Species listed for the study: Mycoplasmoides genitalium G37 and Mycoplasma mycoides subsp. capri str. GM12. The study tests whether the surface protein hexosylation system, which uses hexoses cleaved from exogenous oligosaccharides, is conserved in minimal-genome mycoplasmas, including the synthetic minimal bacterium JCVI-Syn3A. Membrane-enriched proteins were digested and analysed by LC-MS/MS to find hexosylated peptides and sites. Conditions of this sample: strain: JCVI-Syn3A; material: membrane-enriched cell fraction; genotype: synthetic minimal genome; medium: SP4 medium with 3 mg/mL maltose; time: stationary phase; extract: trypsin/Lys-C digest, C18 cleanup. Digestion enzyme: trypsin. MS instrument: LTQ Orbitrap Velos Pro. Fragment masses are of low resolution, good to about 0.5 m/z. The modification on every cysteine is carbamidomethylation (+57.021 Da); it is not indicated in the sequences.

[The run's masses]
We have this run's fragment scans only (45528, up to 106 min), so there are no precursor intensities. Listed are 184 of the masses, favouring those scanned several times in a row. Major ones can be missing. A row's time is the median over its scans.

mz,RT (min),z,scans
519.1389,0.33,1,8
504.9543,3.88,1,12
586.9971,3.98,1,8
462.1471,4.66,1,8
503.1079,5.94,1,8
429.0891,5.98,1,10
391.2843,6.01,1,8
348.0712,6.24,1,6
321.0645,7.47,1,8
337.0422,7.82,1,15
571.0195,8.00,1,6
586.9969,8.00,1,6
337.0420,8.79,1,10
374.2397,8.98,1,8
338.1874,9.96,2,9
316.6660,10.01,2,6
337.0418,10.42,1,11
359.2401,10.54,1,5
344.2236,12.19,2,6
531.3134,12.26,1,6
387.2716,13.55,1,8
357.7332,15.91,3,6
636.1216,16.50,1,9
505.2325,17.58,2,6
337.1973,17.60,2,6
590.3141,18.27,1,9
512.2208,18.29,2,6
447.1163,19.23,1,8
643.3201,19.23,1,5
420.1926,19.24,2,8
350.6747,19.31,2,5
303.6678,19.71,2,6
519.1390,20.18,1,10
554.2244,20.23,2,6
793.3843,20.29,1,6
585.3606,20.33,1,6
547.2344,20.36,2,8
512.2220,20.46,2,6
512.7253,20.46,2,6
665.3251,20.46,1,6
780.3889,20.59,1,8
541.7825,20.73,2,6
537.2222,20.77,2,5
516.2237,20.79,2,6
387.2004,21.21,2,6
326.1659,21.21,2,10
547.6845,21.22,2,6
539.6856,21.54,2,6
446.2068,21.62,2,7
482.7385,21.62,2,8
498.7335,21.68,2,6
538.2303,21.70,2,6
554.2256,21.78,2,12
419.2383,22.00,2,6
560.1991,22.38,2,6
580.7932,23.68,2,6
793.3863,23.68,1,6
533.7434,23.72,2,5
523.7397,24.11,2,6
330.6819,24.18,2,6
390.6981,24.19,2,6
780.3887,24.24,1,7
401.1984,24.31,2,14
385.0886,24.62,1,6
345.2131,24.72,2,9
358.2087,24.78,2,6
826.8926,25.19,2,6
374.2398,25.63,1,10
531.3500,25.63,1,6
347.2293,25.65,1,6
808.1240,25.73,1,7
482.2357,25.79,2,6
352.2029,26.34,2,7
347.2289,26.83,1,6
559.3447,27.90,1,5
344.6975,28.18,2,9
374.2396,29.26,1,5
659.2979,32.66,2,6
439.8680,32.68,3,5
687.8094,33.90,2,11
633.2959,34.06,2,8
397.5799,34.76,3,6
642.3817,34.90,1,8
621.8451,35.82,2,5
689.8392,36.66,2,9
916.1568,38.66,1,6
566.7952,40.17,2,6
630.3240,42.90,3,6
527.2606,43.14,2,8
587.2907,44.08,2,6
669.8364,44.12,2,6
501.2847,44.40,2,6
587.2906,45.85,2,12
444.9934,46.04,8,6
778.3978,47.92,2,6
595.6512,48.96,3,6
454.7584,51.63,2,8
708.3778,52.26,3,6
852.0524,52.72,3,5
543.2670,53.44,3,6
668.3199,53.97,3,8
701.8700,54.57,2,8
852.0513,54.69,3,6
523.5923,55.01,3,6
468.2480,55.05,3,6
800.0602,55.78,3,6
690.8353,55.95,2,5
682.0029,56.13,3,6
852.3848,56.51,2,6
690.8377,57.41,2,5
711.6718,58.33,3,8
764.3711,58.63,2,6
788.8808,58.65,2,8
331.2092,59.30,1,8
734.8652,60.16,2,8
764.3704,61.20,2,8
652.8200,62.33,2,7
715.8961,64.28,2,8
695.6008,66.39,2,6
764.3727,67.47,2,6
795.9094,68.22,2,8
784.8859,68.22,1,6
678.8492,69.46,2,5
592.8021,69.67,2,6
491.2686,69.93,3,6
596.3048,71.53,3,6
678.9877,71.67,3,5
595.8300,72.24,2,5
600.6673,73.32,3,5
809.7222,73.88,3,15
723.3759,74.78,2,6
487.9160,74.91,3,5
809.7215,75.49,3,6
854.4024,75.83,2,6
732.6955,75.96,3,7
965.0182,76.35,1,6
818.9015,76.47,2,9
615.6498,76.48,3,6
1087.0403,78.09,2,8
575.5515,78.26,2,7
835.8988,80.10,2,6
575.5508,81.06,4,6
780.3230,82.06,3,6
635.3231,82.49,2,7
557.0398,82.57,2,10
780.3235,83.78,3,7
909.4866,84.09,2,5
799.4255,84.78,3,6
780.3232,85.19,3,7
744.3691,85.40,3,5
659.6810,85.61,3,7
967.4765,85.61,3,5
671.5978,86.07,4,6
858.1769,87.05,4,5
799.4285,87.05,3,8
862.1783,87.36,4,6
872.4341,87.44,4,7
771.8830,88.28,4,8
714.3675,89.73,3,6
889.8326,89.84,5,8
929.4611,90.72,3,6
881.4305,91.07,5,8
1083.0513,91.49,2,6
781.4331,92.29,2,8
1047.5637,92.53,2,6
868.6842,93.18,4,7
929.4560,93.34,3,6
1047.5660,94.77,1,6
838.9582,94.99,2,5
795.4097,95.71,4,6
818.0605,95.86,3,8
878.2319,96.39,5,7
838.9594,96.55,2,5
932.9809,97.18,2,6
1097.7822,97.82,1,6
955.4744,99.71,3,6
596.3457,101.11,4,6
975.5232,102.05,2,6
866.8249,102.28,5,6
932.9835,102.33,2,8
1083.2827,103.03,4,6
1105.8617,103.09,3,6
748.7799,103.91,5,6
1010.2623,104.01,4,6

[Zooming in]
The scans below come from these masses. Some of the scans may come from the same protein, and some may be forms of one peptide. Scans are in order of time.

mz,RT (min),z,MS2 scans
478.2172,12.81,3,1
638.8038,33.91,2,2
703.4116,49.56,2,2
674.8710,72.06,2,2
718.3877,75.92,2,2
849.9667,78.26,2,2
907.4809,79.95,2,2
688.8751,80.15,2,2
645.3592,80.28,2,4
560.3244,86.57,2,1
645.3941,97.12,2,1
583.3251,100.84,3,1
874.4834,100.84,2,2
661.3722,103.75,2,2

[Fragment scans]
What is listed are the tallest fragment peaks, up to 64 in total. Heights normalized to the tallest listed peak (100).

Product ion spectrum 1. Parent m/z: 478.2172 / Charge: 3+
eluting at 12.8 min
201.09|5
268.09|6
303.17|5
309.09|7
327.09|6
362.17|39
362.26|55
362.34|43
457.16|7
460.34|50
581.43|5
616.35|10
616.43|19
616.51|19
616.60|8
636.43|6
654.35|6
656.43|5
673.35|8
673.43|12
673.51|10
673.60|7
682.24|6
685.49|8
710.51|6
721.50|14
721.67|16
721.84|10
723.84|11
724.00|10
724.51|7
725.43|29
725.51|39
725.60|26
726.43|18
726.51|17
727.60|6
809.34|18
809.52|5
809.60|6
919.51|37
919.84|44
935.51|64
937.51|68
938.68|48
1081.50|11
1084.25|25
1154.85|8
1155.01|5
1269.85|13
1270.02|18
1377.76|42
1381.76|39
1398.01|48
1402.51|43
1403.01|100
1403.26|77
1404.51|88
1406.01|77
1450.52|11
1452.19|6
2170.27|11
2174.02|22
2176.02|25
Best candidate: YPHQM(ox)SGGQQQR [probable]
Protein: ABC transporter domain-containing protein (TS59_0030, A0AAE2EIN9, Mycoplasma mycoides)
Peak annotations:
y2: 303.17
y5(2+): 309.09
y5: 616.43
y6: 673.43
y11: 1269.85

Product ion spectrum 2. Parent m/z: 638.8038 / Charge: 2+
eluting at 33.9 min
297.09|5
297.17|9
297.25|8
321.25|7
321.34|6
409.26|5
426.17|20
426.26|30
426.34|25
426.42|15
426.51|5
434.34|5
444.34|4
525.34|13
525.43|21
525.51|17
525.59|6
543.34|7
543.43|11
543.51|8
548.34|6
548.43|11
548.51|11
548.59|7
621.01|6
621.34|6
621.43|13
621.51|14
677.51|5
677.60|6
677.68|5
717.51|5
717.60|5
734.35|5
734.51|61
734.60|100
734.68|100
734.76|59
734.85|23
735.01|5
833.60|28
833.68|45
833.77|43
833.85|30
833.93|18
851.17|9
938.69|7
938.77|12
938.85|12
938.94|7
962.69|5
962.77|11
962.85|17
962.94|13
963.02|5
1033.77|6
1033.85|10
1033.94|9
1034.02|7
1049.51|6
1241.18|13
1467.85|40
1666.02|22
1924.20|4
Best candidate: ENAEVGENLSSK [probable]
Protein: ABC transporter domain-containing protein (TS59_0030, A0AAE2EIN9, Mycoplasma mycoides)
Peak annotations:
b3-H2O: 297.25
y3: 321.25
b4-H2O: 426.26
y4: 434.34
b4: 444.34
b5-H2O: 525.43
b5: 543.43
y5: 548.51
y6: 677.60
y7-NH3: 717.60
y7: 734.60
y8: 833.68
b9-H2O: 938.77
y9: 962.85
y10: 1033.85

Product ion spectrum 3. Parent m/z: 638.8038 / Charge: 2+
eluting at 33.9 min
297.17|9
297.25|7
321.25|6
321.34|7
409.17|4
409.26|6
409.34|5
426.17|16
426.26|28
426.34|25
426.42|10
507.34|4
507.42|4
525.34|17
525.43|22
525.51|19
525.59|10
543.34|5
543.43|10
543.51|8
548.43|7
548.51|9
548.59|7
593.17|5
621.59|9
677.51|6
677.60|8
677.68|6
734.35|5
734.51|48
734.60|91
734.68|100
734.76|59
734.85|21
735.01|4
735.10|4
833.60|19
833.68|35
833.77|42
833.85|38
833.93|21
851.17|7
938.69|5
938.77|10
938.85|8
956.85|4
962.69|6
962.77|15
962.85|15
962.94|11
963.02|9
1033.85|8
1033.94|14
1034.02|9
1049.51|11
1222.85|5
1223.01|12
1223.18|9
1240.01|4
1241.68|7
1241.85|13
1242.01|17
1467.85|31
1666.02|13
Same precursor as scan 2 and at about the same time. Recurring here: scan 2's b5, y3, y5, y6, y7, y8, y9 and y10.
Best candidate: ENAEVGENLSSK [probable]
Protein: ABC transporter domain-containing protein (TS59_0030, A0AAE2EIN9, Mycoplasma mycoides)
Peak annotations:
b3-H2O: 297.25
y3: 321.34
b4-H2O: 426.34
b5-H2O: 525.43
b5: 543.43
y5: 548.51
y6: 677.60
y7: 734.68
y8: 833.77
b9-H2O: 938.77
b9: 956.85
y9: 962.77
y10: 1033.94

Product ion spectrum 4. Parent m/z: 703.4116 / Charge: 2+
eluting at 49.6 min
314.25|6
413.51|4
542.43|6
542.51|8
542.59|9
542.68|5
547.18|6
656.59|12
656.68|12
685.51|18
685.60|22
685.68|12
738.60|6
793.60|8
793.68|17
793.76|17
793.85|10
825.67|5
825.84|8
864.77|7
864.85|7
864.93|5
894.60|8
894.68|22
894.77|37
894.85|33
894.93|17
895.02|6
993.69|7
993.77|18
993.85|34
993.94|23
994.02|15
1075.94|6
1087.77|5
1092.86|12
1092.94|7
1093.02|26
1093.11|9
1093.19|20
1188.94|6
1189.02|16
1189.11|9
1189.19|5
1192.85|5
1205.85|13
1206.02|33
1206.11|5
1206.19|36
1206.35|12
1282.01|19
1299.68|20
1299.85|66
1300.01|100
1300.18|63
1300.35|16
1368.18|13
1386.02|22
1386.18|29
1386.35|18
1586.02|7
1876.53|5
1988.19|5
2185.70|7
Best candidate: TVIVVTHNPNIAK [probable]
Protein: ABC transporter domain-containing protein (TS59_0030, A0AAE2EIN9, Mycoplasma mycoides)
Peak annotations:
b4: 413.51
y5: 542.59
y10(2+): 547.18
y6: 656.59
y7: 793.76
b8: 864.85
y8: 894.77
y9: 993.85
y10: 1093.02
b11: 1189.02
y11: 1206.19

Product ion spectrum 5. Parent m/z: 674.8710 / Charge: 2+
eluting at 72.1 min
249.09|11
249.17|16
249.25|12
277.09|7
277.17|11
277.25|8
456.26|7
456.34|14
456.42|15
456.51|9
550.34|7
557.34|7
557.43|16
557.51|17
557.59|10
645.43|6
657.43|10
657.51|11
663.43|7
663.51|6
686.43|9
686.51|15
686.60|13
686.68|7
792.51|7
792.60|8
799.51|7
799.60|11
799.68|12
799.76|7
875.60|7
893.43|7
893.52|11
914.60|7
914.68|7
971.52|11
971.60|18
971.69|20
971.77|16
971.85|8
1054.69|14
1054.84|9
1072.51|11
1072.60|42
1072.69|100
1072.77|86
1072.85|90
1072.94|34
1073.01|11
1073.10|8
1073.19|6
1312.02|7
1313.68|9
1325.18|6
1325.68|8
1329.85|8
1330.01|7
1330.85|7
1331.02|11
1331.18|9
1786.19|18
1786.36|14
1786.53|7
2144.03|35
Best candidate: YITGDLETPVLK [probable]
Protein: ABC transporter domain-containing protein (TS59_0030, A0AAE2EIN9, Mycoplasma mycoides)
Peak annotations:
a2: 249.17
b2: 277.17
y4: 456.42
b5: 550.34
y5: 557.51
b6-H2O: 645.43
b6: 663.43
y6: 686.51
b7: 792.60
y7: 799.68
b8-H2O: 875.60
b8: 893.52
y8: 914.68
y9: 971.69
y10-H2O: 1054.69
y10: 1072.69

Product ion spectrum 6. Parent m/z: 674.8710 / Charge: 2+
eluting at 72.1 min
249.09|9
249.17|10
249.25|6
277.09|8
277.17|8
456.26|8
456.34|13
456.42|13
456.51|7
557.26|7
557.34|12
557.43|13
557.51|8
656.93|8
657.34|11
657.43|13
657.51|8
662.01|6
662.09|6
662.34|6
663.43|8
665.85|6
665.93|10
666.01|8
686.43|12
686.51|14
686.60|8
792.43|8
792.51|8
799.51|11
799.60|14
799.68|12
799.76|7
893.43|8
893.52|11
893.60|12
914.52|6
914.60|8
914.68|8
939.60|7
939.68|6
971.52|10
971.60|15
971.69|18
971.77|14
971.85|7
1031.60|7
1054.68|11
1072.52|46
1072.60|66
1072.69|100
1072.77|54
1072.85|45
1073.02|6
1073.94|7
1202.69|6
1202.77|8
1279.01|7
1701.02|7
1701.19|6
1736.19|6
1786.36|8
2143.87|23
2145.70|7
The same precursor as scan 5 and at about the same time. Recurring here: scan 5's b8, y4, y5, y6, y7, y8, y9 and y10.
Best candidate: YITGDLETPVLK [secure]
Protein: ABC transporter domain-containing protein (TS59_0030, A0AAE2EIN9, Mycoplasma mycoides)
Peak annotations:
a2: 249.17
b2: 277.09
y4: 456.34
y5: 557.43
b6: 663.43
precursor-H2O(2+): 665.93
y6: 686.51
b7: 792.43
y7: 799.60
b8: 893.60
y8: 914.60
y9: 971.69
y10-H2O: 1054.68
y10: 1072.69
b11: 1202.77

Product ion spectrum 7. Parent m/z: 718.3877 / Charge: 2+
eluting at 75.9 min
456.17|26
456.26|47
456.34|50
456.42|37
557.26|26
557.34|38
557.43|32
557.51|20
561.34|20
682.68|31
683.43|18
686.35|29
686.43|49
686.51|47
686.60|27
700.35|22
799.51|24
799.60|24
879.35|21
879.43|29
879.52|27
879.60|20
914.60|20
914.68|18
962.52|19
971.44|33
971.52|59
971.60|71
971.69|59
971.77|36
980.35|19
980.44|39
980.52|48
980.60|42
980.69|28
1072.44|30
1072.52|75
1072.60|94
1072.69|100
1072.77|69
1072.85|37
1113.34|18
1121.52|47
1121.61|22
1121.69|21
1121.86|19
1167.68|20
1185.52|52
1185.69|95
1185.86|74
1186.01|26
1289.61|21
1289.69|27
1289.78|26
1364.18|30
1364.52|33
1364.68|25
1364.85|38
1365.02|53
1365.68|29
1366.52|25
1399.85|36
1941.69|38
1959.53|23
Relative to scan 5, this peptide measures about 87.03 Da heavier. Shared peaks include that scan's y4, y5, y6, y7, y8, y9 and y10. Moved by the same mass: that scan's b7 to 879.43 (b8 here), b8 to 980.52 (b9 here).
Best candidate: SYITGDLETPVLK [secure]
Protein: ABC transporter domain-containing protein (TS59_0030, A0AAE2EIN9, Mycoplasma mycoides)
Peak annotations:
y4: 456.34
y5: 557.34
y6: 686.43
y7: 799.60
b8: 879.43
y8: 914.60
b9-H2O: 962.52
y9: 971.60
b9: 980.52
y10: 1072.69
y11-H2O: 1167.68
y11: 1185.69
b12: 1289.69

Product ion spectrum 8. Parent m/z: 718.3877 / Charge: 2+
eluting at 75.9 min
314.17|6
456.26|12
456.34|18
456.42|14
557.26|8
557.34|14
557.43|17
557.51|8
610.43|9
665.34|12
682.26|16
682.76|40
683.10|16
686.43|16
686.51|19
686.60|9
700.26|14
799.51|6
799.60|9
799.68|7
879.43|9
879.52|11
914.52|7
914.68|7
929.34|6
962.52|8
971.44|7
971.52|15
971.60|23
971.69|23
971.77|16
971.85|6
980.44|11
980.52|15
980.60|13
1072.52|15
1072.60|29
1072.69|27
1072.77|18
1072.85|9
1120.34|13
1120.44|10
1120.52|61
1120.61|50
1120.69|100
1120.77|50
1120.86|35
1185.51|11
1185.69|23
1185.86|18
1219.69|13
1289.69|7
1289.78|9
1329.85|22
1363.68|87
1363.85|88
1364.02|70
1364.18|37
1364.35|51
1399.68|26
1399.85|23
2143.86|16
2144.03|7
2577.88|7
Same precursor as scan 7 and at about the same time. Recurring here: that scan's y4, y5, y6, y7, y8, y9, y10 and y11.
Best candidate: SYITGDLETPVLK [probable]
Protein: ABC transporter domain-containing protein (TS59_0030, A0AAE2EIN9, Mycoplasma mycoides)
Peak annotations:
y4: 456.34
y5: 557.43
y6: 686.51
y7: 799.60
b8: 879.52
y8: 914.52
b9-H2O: 962.52
y9: 971.60
b9: 980.52
y10: 1072.60
y11: 1185.69
b12: 1289.78

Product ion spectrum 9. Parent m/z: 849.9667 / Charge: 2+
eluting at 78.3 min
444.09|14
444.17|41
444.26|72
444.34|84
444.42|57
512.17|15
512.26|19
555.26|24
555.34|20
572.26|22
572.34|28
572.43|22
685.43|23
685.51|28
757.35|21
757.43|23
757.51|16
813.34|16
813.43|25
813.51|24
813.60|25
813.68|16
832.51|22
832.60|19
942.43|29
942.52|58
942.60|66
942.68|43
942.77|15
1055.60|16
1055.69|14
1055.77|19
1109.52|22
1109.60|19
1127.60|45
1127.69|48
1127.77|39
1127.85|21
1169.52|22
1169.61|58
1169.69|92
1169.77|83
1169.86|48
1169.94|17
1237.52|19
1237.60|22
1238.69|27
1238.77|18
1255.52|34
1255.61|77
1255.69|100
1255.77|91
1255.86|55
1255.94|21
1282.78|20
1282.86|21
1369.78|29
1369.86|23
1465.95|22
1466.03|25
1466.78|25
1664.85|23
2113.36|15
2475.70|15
Best candidate: TEVSINIEQIQPISK [secure]
Protein: ABC transporter domain-containing protein (TS59_0030, A0AAE2EIN9, Mycoplasma mycoides)
Peak annotations:
y4: 444.34
b5-H2O: 512.26
y5-NH3: 555.26
y5: 572.34
y6: 685.51
b7: 757.43
y7: 813.43
y8: 942.60
y9: 1055.77
b10-H2O: 1109.52
b10: 1127.69
y10: 1169.69
b11-H2O: 1237.60
b11-NH3: 1238.69
b11: 1255.69
y11: 1282.86
y12: 1369.78
b13: 1466.03

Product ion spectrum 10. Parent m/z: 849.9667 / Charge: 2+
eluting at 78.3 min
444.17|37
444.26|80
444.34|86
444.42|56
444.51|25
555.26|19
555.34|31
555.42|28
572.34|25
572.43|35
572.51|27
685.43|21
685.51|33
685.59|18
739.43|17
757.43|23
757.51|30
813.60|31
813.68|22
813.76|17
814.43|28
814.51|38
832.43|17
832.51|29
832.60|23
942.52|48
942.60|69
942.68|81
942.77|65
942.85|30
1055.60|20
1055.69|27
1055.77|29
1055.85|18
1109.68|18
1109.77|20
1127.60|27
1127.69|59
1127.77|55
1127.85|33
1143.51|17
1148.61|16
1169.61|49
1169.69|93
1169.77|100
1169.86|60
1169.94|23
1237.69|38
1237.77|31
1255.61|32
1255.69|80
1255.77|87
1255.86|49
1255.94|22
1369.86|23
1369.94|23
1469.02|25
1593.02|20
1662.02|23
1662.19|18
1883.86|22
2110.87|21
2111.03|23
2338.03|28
Same precursor as scan 9 and at about the same time. Recurring here: that scan's y4, y5, y6, y7, y8, y9, y10 and y12.
Best candidate: TEVSINIEQIQPISK [secure]
Protein: ABC transporter domain-containing protein (TS59_0030, A0AAE2EIN9, Mycoplasma mycoides)
Peak annotations:
y4: 444.34
y5-NH3: 555.42
y5: 572.43
y6: 685.51
b7-H2O: 739.43
b7: 757.51
y7: 813.60
y8: 942.68
y9: 1055.77
b10-H2O: 1109.77
b10: 1127.69
y10: 1169.77
b11-H2O: 1237.69
b11: 1255.77
y12: 1369.86
y13: 1469.02

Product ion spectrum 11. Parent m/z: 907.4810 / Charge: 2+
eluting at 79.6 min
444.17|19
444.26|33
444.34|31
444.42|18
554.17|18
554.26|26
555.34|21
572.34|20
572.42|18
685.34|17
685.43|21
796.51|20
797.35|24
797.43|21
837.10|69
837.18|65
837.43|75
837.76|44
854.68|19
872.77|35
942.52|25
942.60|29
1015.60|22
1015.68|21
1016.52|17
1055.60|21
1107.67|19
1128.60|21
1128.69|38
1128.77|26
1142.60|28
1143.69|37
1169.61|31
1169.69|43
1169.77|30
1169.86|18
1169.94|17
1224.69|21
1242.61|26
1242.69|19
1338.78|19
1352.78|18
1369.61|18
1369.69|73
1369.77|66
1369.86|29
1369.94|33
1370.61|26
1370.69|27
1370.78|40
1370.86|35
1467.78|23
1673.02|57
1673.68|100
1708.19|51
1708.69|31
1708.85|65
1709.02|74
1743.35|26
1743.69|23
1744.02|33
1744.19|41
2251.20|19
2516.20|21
Compared with scan 9, this peptide measures about 115.03 Da heavier. Shared peaks include that scan's y4, y5, y6, y8, y9, y10 and y12. Shifted by that mass: scan 9's b10 to 1242.61 (b11 here), b11 to 1370.78 (b12 here).
Best candidate: N(deam)TEVSINIEQIQPISK [favoured]; else NTEVSIN(deam)IEQIQPISK [outside chance]
Protein: ABC transporter domain-containing protein (TS59_0030, A0AAE2EIN9, Mycoplasma mycoides)
Peak annotations (first sequence):
y4: 444.26
y5-H2O: 554.26
y5: 572.34
y6: 685.43
y7-NH3: 796.51
y8: 942.60
y9: 1055.60
y10: 1169.69
b11-H2O: 1224.69
b11: 1242.61
b12-H2O or y12-NH3: 1352.78
y12: 1369.69
b12: 1370.78
b13: 1467.78

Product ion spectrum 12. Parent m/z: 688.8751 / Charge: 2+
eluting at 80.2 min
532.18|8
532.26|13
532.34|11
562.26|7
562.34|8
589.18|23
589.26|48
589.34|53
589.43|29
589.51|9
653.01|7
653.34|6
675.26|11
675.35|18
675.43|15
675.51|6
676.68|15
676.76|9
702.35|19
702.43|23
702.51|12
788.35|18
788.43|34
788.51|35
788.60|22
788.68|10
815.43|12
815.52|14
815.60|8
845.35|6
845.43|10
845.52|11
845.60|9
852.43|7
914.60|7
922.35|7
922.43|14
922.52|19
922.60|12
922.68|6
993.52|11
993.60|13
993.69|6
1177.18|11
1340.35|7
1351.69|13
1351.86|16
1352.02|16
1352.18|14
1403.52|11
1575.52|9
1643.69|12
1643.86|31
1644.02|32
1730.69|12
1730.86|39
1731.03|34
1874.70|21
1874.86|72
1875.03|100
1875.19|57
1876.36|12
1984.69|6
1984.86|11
Best candidate: SDFIVILGPSGSGK [probable]
Protein: ABC transporter domain-containing protein (TS59_0030, A0AAE2EIN9, Mycoplasma mycoides)
Peak annotations:
y6: 532.26
b5: 562.34
y7: 589.34
b6: 675.35
y8: 702.43
b7: 788.51
y9: 815.52
b8: 845.52

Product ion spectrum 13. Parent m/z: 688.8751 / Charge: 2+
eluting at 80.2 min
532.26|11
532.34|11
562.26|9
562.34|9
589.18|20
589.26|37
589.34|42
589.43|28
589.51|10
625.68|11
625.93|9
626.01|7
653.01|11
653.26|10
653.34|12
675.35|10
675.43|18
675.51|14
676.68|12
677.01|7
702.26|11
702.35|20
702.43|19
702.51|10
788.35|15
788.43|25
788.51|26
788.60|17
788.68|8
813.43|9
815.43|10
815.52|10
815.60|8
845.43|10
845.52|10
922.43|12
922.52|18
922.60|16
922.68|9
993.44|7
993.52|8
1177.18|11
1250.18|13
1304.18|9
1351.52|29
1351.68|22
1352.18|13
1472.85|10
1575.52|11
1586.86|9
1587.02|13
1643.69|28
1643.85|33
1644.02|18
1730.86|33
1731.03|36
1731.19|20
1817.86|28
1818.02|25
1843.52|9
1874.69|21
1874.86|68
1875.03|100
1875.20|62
The same precursor as scan 12 and at about the same time. The peaks in common include scan 12's b5, b6, b7, b8, y6, y7, y8 and y9.
Best candidate: SDFIVILGPSGSGK [probable]
Protein: ABC transporter domain-containing protein (TS59_0030, A0AAE2EIN9, Mycoplasma mycoides)
Peak annotations:
y6: 532.26
b5: 562.26
y7: 589.34
b6: 675.43
y8: 702.35
b7: 788.51
y9: 815.52
b8: 845.43

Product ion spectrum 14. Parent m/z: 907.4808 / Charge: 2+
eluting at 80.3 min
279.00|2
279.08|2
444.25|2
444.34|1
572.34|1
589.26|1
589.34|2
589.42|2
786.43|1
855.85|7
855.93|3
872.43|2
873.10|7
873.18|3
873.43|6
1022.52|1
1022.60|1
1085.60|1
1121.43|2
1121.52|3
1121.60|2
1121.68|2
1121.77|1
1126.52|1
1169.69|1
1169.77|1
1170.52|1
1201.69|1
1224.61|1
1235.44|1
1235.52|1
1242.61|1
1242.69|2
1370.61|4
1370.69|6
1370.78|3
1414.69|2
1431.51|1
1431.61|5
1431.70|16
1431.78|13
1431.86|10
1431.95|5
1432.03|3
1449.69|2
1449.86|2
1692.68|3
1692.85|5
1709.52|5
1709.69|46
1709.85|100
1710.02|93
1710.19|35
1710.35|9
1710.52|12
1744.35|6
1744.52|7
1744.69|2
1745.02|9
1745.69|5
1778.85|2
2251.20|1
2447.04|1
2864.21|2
Best candidate: none found

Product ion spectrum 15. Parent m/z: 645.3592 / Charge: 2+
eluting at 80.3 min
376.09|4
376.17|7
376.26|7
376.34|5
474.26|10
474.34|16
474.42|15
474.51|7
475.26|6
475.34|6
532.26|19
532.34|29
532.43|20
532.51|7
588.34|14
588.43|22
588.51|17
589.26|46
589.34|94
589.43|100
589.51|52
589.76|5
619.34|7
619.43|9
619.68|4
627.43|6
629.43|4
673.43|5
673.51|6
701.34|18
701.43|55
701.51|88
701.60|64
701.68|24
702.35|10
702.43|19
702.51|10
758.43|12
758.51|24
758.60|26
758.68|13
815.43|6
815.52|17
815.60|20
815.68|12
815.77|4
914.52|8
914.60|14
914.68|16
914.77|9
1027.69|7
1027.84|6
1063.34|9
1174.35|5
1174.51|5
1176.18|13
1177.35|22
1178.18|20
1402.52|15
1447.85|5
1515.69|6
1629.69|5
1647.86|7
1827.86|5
Relative to scan 12, this peptide measures about 87.03 Da lighter. The peaks in common include that scan's y6, y7 and y9. Shifted by that mass: scan 12's b6 to 588.43 (b5 here), b7 to 701.51 (b6 here), b8 to 758.60 (b7 here).
Best candidate: DFIVILGPSGSGK [probable]
Protein: ABC transporter domain-containing protein (TS59_0030, A0AAE2EIN9, Mycoplasma mycoides)
Peak annotations:
b3: 376.17
y6: 532.34
b5: 588.43
y7: 589.43
a6: 673.51
b6: 701.51
b7: 758.60
y9: 815.60
y10: 914.68
y11: 1027.69

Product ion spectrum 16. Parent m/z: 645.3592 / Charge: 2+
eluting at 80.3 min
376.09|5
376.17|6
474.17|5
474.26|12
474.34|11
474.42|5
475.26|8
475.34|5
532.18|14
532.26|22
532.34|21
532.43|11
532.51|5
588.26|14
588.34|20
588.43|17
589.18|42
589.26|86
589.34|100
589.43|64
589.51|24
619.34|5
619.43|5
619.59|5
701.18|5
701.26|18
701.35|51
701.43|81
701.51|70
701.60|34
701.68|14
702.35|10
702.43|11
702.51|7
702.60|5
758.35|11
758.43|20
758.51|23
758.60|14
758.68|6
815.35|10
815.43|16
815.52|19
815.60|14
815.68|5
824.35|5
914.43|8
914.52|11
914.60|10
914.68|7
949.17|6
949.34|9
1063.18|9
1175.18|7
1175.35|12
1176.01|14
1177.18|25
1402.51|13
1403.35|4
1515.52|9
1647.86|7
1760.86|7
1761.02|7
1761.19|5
The same precursor as scan 15 and at about the same time. The peaks in common include that scan's b3, b5, b6, b7, y6, y7, y9 and y10.
Best candidate: DFIVILGPSGSGK [secure]
Protein: ABC transporter domain-containing protein (TS59_0030, A0AAE2EIN9, Mycoplasma mycoides)
Peak annotations:
b3: 376.17
y6: 532.26
b5: 588.34
y7: 589.34
b6: 701.43
b7: 758.51
y9: 815.52
y10: 914.52

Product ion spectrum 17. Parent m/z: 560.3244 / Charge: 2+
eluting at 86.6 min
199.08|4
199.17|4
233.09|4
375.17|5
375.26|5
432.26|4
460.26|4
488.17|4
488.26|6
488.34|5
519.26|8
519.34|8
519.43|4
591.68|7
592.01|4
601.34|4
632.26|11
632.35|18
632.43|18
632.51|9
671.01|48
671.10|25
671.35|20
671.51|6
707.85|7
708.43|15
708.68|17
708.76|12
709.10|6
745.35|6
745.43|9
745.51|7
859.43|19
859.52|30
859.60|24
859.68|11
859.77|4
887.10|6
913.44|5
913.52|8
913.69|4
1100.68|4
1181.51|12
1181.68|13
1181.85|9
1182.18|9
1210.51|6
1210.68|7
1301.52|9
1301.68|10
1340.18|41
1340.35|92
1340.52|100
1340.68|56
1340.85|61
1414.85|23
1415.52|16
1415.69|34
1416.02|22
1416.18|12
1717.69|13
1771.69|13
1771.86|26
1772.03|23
Best candidate: FLNIISGLDK [probable]
Protein: ABC transporter domain-containing protein (TS59_0030, A0AAE2EIN9, Mycoplasma mycoides)
Peak annotations:
a2: 233.09
y4: 432.26
a4: 460.26
b4: 488.26
y5: 519.34
b5: 601.34
y6: 632.35
b6-NH3: 671.35
y7 or b7: 745.43
y8: 859.52

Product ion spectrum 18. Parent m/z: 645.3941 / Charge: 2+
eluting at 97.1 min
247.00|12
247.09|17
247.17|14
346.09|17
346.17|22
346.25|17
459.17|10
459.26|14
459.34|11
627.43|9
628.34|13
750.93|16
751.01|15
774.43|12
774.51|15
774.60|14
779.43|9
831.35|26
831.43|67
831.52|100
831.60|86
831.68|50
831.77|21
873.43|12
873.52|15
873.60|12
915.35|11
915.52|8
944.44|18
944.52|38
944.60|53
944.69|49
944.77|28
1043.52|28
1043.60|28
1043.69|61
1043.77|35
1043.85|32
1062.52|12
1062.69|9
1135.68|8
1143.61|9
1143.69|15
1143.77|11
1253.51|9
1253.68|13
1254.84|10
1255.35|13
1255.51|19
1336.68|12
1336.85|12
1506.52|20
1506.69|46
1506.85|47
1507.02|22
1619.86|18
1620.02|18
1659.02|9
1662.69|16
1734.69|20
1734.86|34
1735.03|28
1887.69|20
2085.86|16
Best candidate: VFVLGSNLSLLK [favoured]
Protein: ABC transporter domain-containing protein (TS59_0030, A0AAE2EIN9, Mycoplasma mycoides), if the peptide is right
Peak annotations:
b2: 247.09
b3: 346.17
b4: 459.26
y7: 774.51
y8: 831.52
y9: 944.60
y10: 1043.69
b11: 1143.69

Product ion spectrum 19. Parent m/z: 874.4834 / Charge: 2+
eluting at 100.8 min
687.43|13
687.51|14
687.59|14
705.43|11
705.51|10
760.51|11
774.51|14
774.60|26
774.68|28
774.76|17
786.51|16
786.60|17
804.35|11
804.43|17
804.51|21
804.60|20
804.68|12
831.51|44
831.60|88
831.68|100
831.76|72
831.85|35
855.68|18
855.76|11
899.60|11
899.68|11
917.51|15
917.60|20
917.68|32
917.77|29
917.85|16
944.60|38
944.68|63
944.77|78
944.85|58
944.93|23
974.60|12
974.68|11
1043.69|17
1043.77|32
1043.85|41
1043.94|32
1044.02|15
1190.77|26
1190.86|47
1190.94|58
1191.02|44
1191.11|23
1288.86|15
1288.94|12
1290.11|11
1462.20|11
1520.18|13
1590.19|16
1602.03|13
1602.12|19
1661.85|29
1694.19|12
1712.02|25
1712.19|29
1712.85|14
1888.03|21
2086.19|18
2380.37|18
Best candidate: ASQGDVFVLGSNLSLLK [probable]
Protein: ABC transporter domain-containing protein (TS59_0030, A0AAE2EIN9, Mycoplasma mycoides)
Peak annotations:
b7-H2O or y6: 687.43
b7: 705.43
y7: 774.68
b8-H2O: 786.60
b8: 804.51
y8: 831.68
b9-H2O: 899.60
b9: 917.68
y9: 944.77
b10: 974.60
y10: 1043.85
y11: 1190.94
b13: 1288.86
y14: 1462.20
y15: 1590.19
b16: 1602.12

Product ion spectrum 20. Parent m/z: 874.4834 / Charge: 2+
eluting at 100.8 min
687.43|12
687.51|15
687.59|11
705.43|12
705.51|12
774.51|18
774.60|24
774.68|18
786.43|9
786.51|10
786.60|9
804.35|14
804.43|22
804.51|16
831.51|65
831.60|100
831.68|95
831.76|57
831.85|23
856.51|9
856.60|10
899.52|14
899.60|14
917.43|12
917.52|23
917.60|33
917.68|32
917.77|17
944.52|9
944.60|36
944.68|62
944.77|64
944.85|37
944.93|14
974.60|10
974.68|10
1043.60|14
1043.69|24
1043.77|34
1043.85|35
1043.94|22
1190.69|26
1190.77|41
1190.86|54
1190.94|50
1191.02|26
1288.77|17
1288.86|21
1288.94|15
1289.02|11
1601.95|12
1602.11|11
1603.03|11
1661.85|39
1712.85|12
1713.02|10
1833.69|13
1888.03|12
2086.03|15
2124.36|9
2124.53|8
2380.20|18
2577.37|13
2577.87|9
The same precursor as scan 19 and at about the same time. The peaks in common include scan 19's b10, b13, b16, y7, y8, y9, y10 and y11.
Best candidate: ASQGDVFVLGSNLSLLK [probable]
Protein: ABC transporter domain-containing protein (TS59_0030, A0AAE2EIN9, Mycoplasma mycoides)
Peak annotations:
y6: 687.59
b7: 705.51
y7: 774.60
b8-H2O: 786.51
b8: 804.43
y8: 831.60
b9-H2O: 899.52
b9: 917.60
y9: 944.77
b10: 974.68
y10: 1043.85
y11: 1190.86
b13: 1288.86
b16: 1601.95

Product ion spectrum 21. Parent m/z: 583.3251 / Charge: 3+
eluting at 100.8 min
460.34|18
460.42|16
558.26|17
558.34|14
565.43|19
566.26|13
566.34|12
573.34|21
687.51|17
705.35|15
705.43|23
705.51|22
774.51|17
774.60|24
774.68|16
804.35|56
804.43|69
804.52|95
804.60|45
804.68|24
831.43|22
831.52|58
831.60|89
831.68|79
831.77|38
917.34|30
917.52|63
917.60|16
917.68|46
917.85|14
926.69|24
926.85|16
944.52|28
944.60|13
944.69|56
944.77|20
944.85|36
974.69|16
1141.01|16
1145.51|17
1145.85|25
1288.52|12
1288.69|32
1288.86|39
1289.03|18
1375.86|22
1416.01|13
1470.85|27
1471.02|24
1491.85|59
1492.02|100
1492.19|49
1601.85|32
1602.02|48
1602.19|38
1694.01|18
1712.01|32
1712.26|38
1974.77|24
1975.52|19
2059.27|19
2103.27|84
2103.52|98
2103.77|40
The same neutral mass as scan 19, in a different charge state and at about the same time. Recurring here: scan 19's b8, b9, b10, b13, b16, y7, y8 and y9.
Best candidate: ASQGDVFVLGSNLSLLK [secure]
Protein: ABC transporter domain-containing protein (TS59_0030, A0AAE2EIN9, Mycoplasma mycoides)
Peak annotations:
y4: 460.34
b6: 558.26
y5: 573.34
y6: 687.51
b7: 705.43
y7: 774.60
b8: 804.52
y8: 831.60
b9: 917.52
y9-H2O: 926.69
y9: 944.69
b10: 974.69
b13: 1288.86
b14: 1375.86
b15-H2O: 1470.85
b16: 1602.02

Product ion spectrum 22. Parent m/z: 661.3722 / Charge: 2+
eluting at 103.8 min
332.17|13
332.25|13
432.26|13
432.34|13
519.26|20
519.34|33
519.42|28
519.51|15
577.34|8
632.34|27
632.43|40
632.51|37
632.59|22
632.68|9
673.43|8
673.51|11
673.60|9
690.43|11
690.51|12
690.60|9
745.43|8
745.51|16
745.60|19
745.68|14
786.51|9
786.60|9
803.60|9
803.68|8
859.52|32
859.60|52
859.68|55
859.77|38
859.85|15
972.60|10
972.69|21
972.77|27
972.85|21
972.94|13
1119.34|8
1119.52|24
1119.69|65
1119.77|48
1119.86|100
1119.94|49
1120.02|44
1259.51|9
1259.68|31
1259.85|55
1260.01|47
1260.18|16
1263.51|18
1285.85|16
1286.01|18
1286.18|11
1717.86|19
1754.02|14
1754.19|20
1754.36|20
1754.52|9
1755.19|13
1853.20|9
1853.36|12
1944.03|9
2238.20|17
Against scan 17, the neutral mass is about 202.10 Da heavier. Shared peaks include scan 17's y4, y5, y6 and y8. Shifted by that mass: scan 17's b4 to 690.51 (b6 here), b5 to 803.60 (b7 here).
Best candidate: TTFLNIISGLDK [probable]
Protein: ABC transporter domain-containing protein (TS59_0030, A0AAE2EIN9, Mycoplasma mycoides)
Peak annotations:
b3-H2O: 332.17
y4: 432.34
y5: 519.34
b5: 577.34
y6: 632.43
b6-NH3: 673.51
b6: 690.51
y7: 745.60
b7-NH3: 786.60
b7: 803.60
y8: 859.68
y9: 972.77
y10: 1119.86

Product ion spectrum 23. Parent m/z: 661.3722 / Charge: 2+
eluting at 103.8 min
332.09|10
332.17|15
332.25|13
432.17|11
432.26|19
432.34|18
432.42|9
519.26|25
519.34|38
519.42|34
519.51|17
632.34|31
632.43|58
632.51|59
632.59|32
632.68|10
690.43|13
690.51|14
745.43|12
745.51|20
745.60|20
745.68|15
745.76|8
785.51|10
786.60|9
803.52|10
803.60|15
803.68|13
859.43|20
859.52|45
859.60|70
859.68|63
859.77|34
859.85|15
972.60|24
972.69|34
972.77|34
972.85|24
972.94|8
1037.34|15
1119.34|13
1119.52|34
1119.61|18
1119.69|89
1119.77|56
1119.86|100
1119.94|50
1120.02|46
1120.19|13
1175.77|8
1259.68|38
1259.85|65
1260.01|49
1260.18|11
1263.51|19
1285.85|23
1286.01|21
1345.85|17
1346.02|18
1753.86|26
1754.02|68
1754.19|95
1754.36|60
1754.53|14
Same precursor as scan 22 and at about the same time. The peaks in common include scan 22's b7, y4, y5, y6, y7, y8, y9 and y10.
Best candidate: TTFLNIISGLDK [probable]
Protein: ABC transporter domain-containing protein (TS59_0030, A0AAE2EIN9, Mycoplasma mycoides)
Peak annotations:
b3-H2O: 332.17
y4: 432.26
y5: 519.34
y6: 632.51
b6: 690.51
y7: 745.51
b7-H2O: 785.51
b7: 803.60
y8: 859.60
y9: 972.77
y10: 1119.86
b11: 1175.77

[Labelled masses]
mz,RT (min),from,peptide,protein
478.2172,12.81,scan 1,YPHQM(ox)SGGQQQR,ABC transporter domain-containing protein (A0AAE2EIN9)
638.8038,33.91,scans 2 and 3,ENAEVGENLSSK,ABC transporter domain-containing protein (A0AAE2EIN9)
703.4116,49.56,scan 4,TVIVVTHNPNIAK,ABC transporter domain-containing protein (A0AAE2EIN9)
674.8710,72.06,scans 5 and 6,YITGDLETPVLK,ABC transporter domain-containing protein (A0AAE2EIN9)
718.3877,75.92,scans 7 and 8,SYITGDLETPVLK,ABC transporter domain-containing protein (A0AAE2EIN9)
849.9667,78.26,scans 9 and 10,TEVSINIEQIQPISK,ABC transporter domain-containing protein (A0AAE2EIN9)
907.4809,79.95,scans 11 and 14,N(deam)TEVSINIEQIQPISK (site uncertain),ABC transporter domain-containing protein (A0AAE2EIN9)
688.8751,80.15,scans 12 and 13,SDFIVILGPSGSGK,ABC transporter domain-containing protein (A0AAE2EIN9)
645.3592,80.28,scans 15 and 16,DFIVILGPSGSGK,ABC transporter domain-containing protein (A0AAE2EIN9)
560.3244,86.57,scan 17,FLNIISGLDK,ABC transporter domain-containing protein (A0AAE2EIN9)
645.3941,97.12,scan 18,VFVLGSNLSLLK (uncertain),"ABC transporter domain-containing protein (A0AAE2EIN9), if the peptide is right"
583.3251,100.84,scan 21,ASQGDVFVLGSNLSLLK,ABC transporter domain-containing protein (A0AAE2EIN9)
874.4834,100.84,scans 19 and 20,ASQGDVFVLGSNLSLLK,ABC transporter domain-containing protein (A0AAE2EIN9)
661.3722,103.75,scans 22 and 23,TTFLNIISGLDK,ABC transporter domain-containing protein (A0AAE2EIN9)

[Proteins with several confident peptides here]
- Scans 1, 2, 3, 4, 5, 6, 7, 8, 9, 10, 11, 12, 13, 15, 16, 17, 19, 20, 21, 22 and 23: 12 peptides of ABC transporter domain-containing protein (TS59_0030, A0AAE2EIN9, Mycoplasma mycoides). These scans cover residues 7-22, 120-132, 141-183, 212-223, 245-256 and 301-313 of its 344 residues. Scan 18 may belong here too.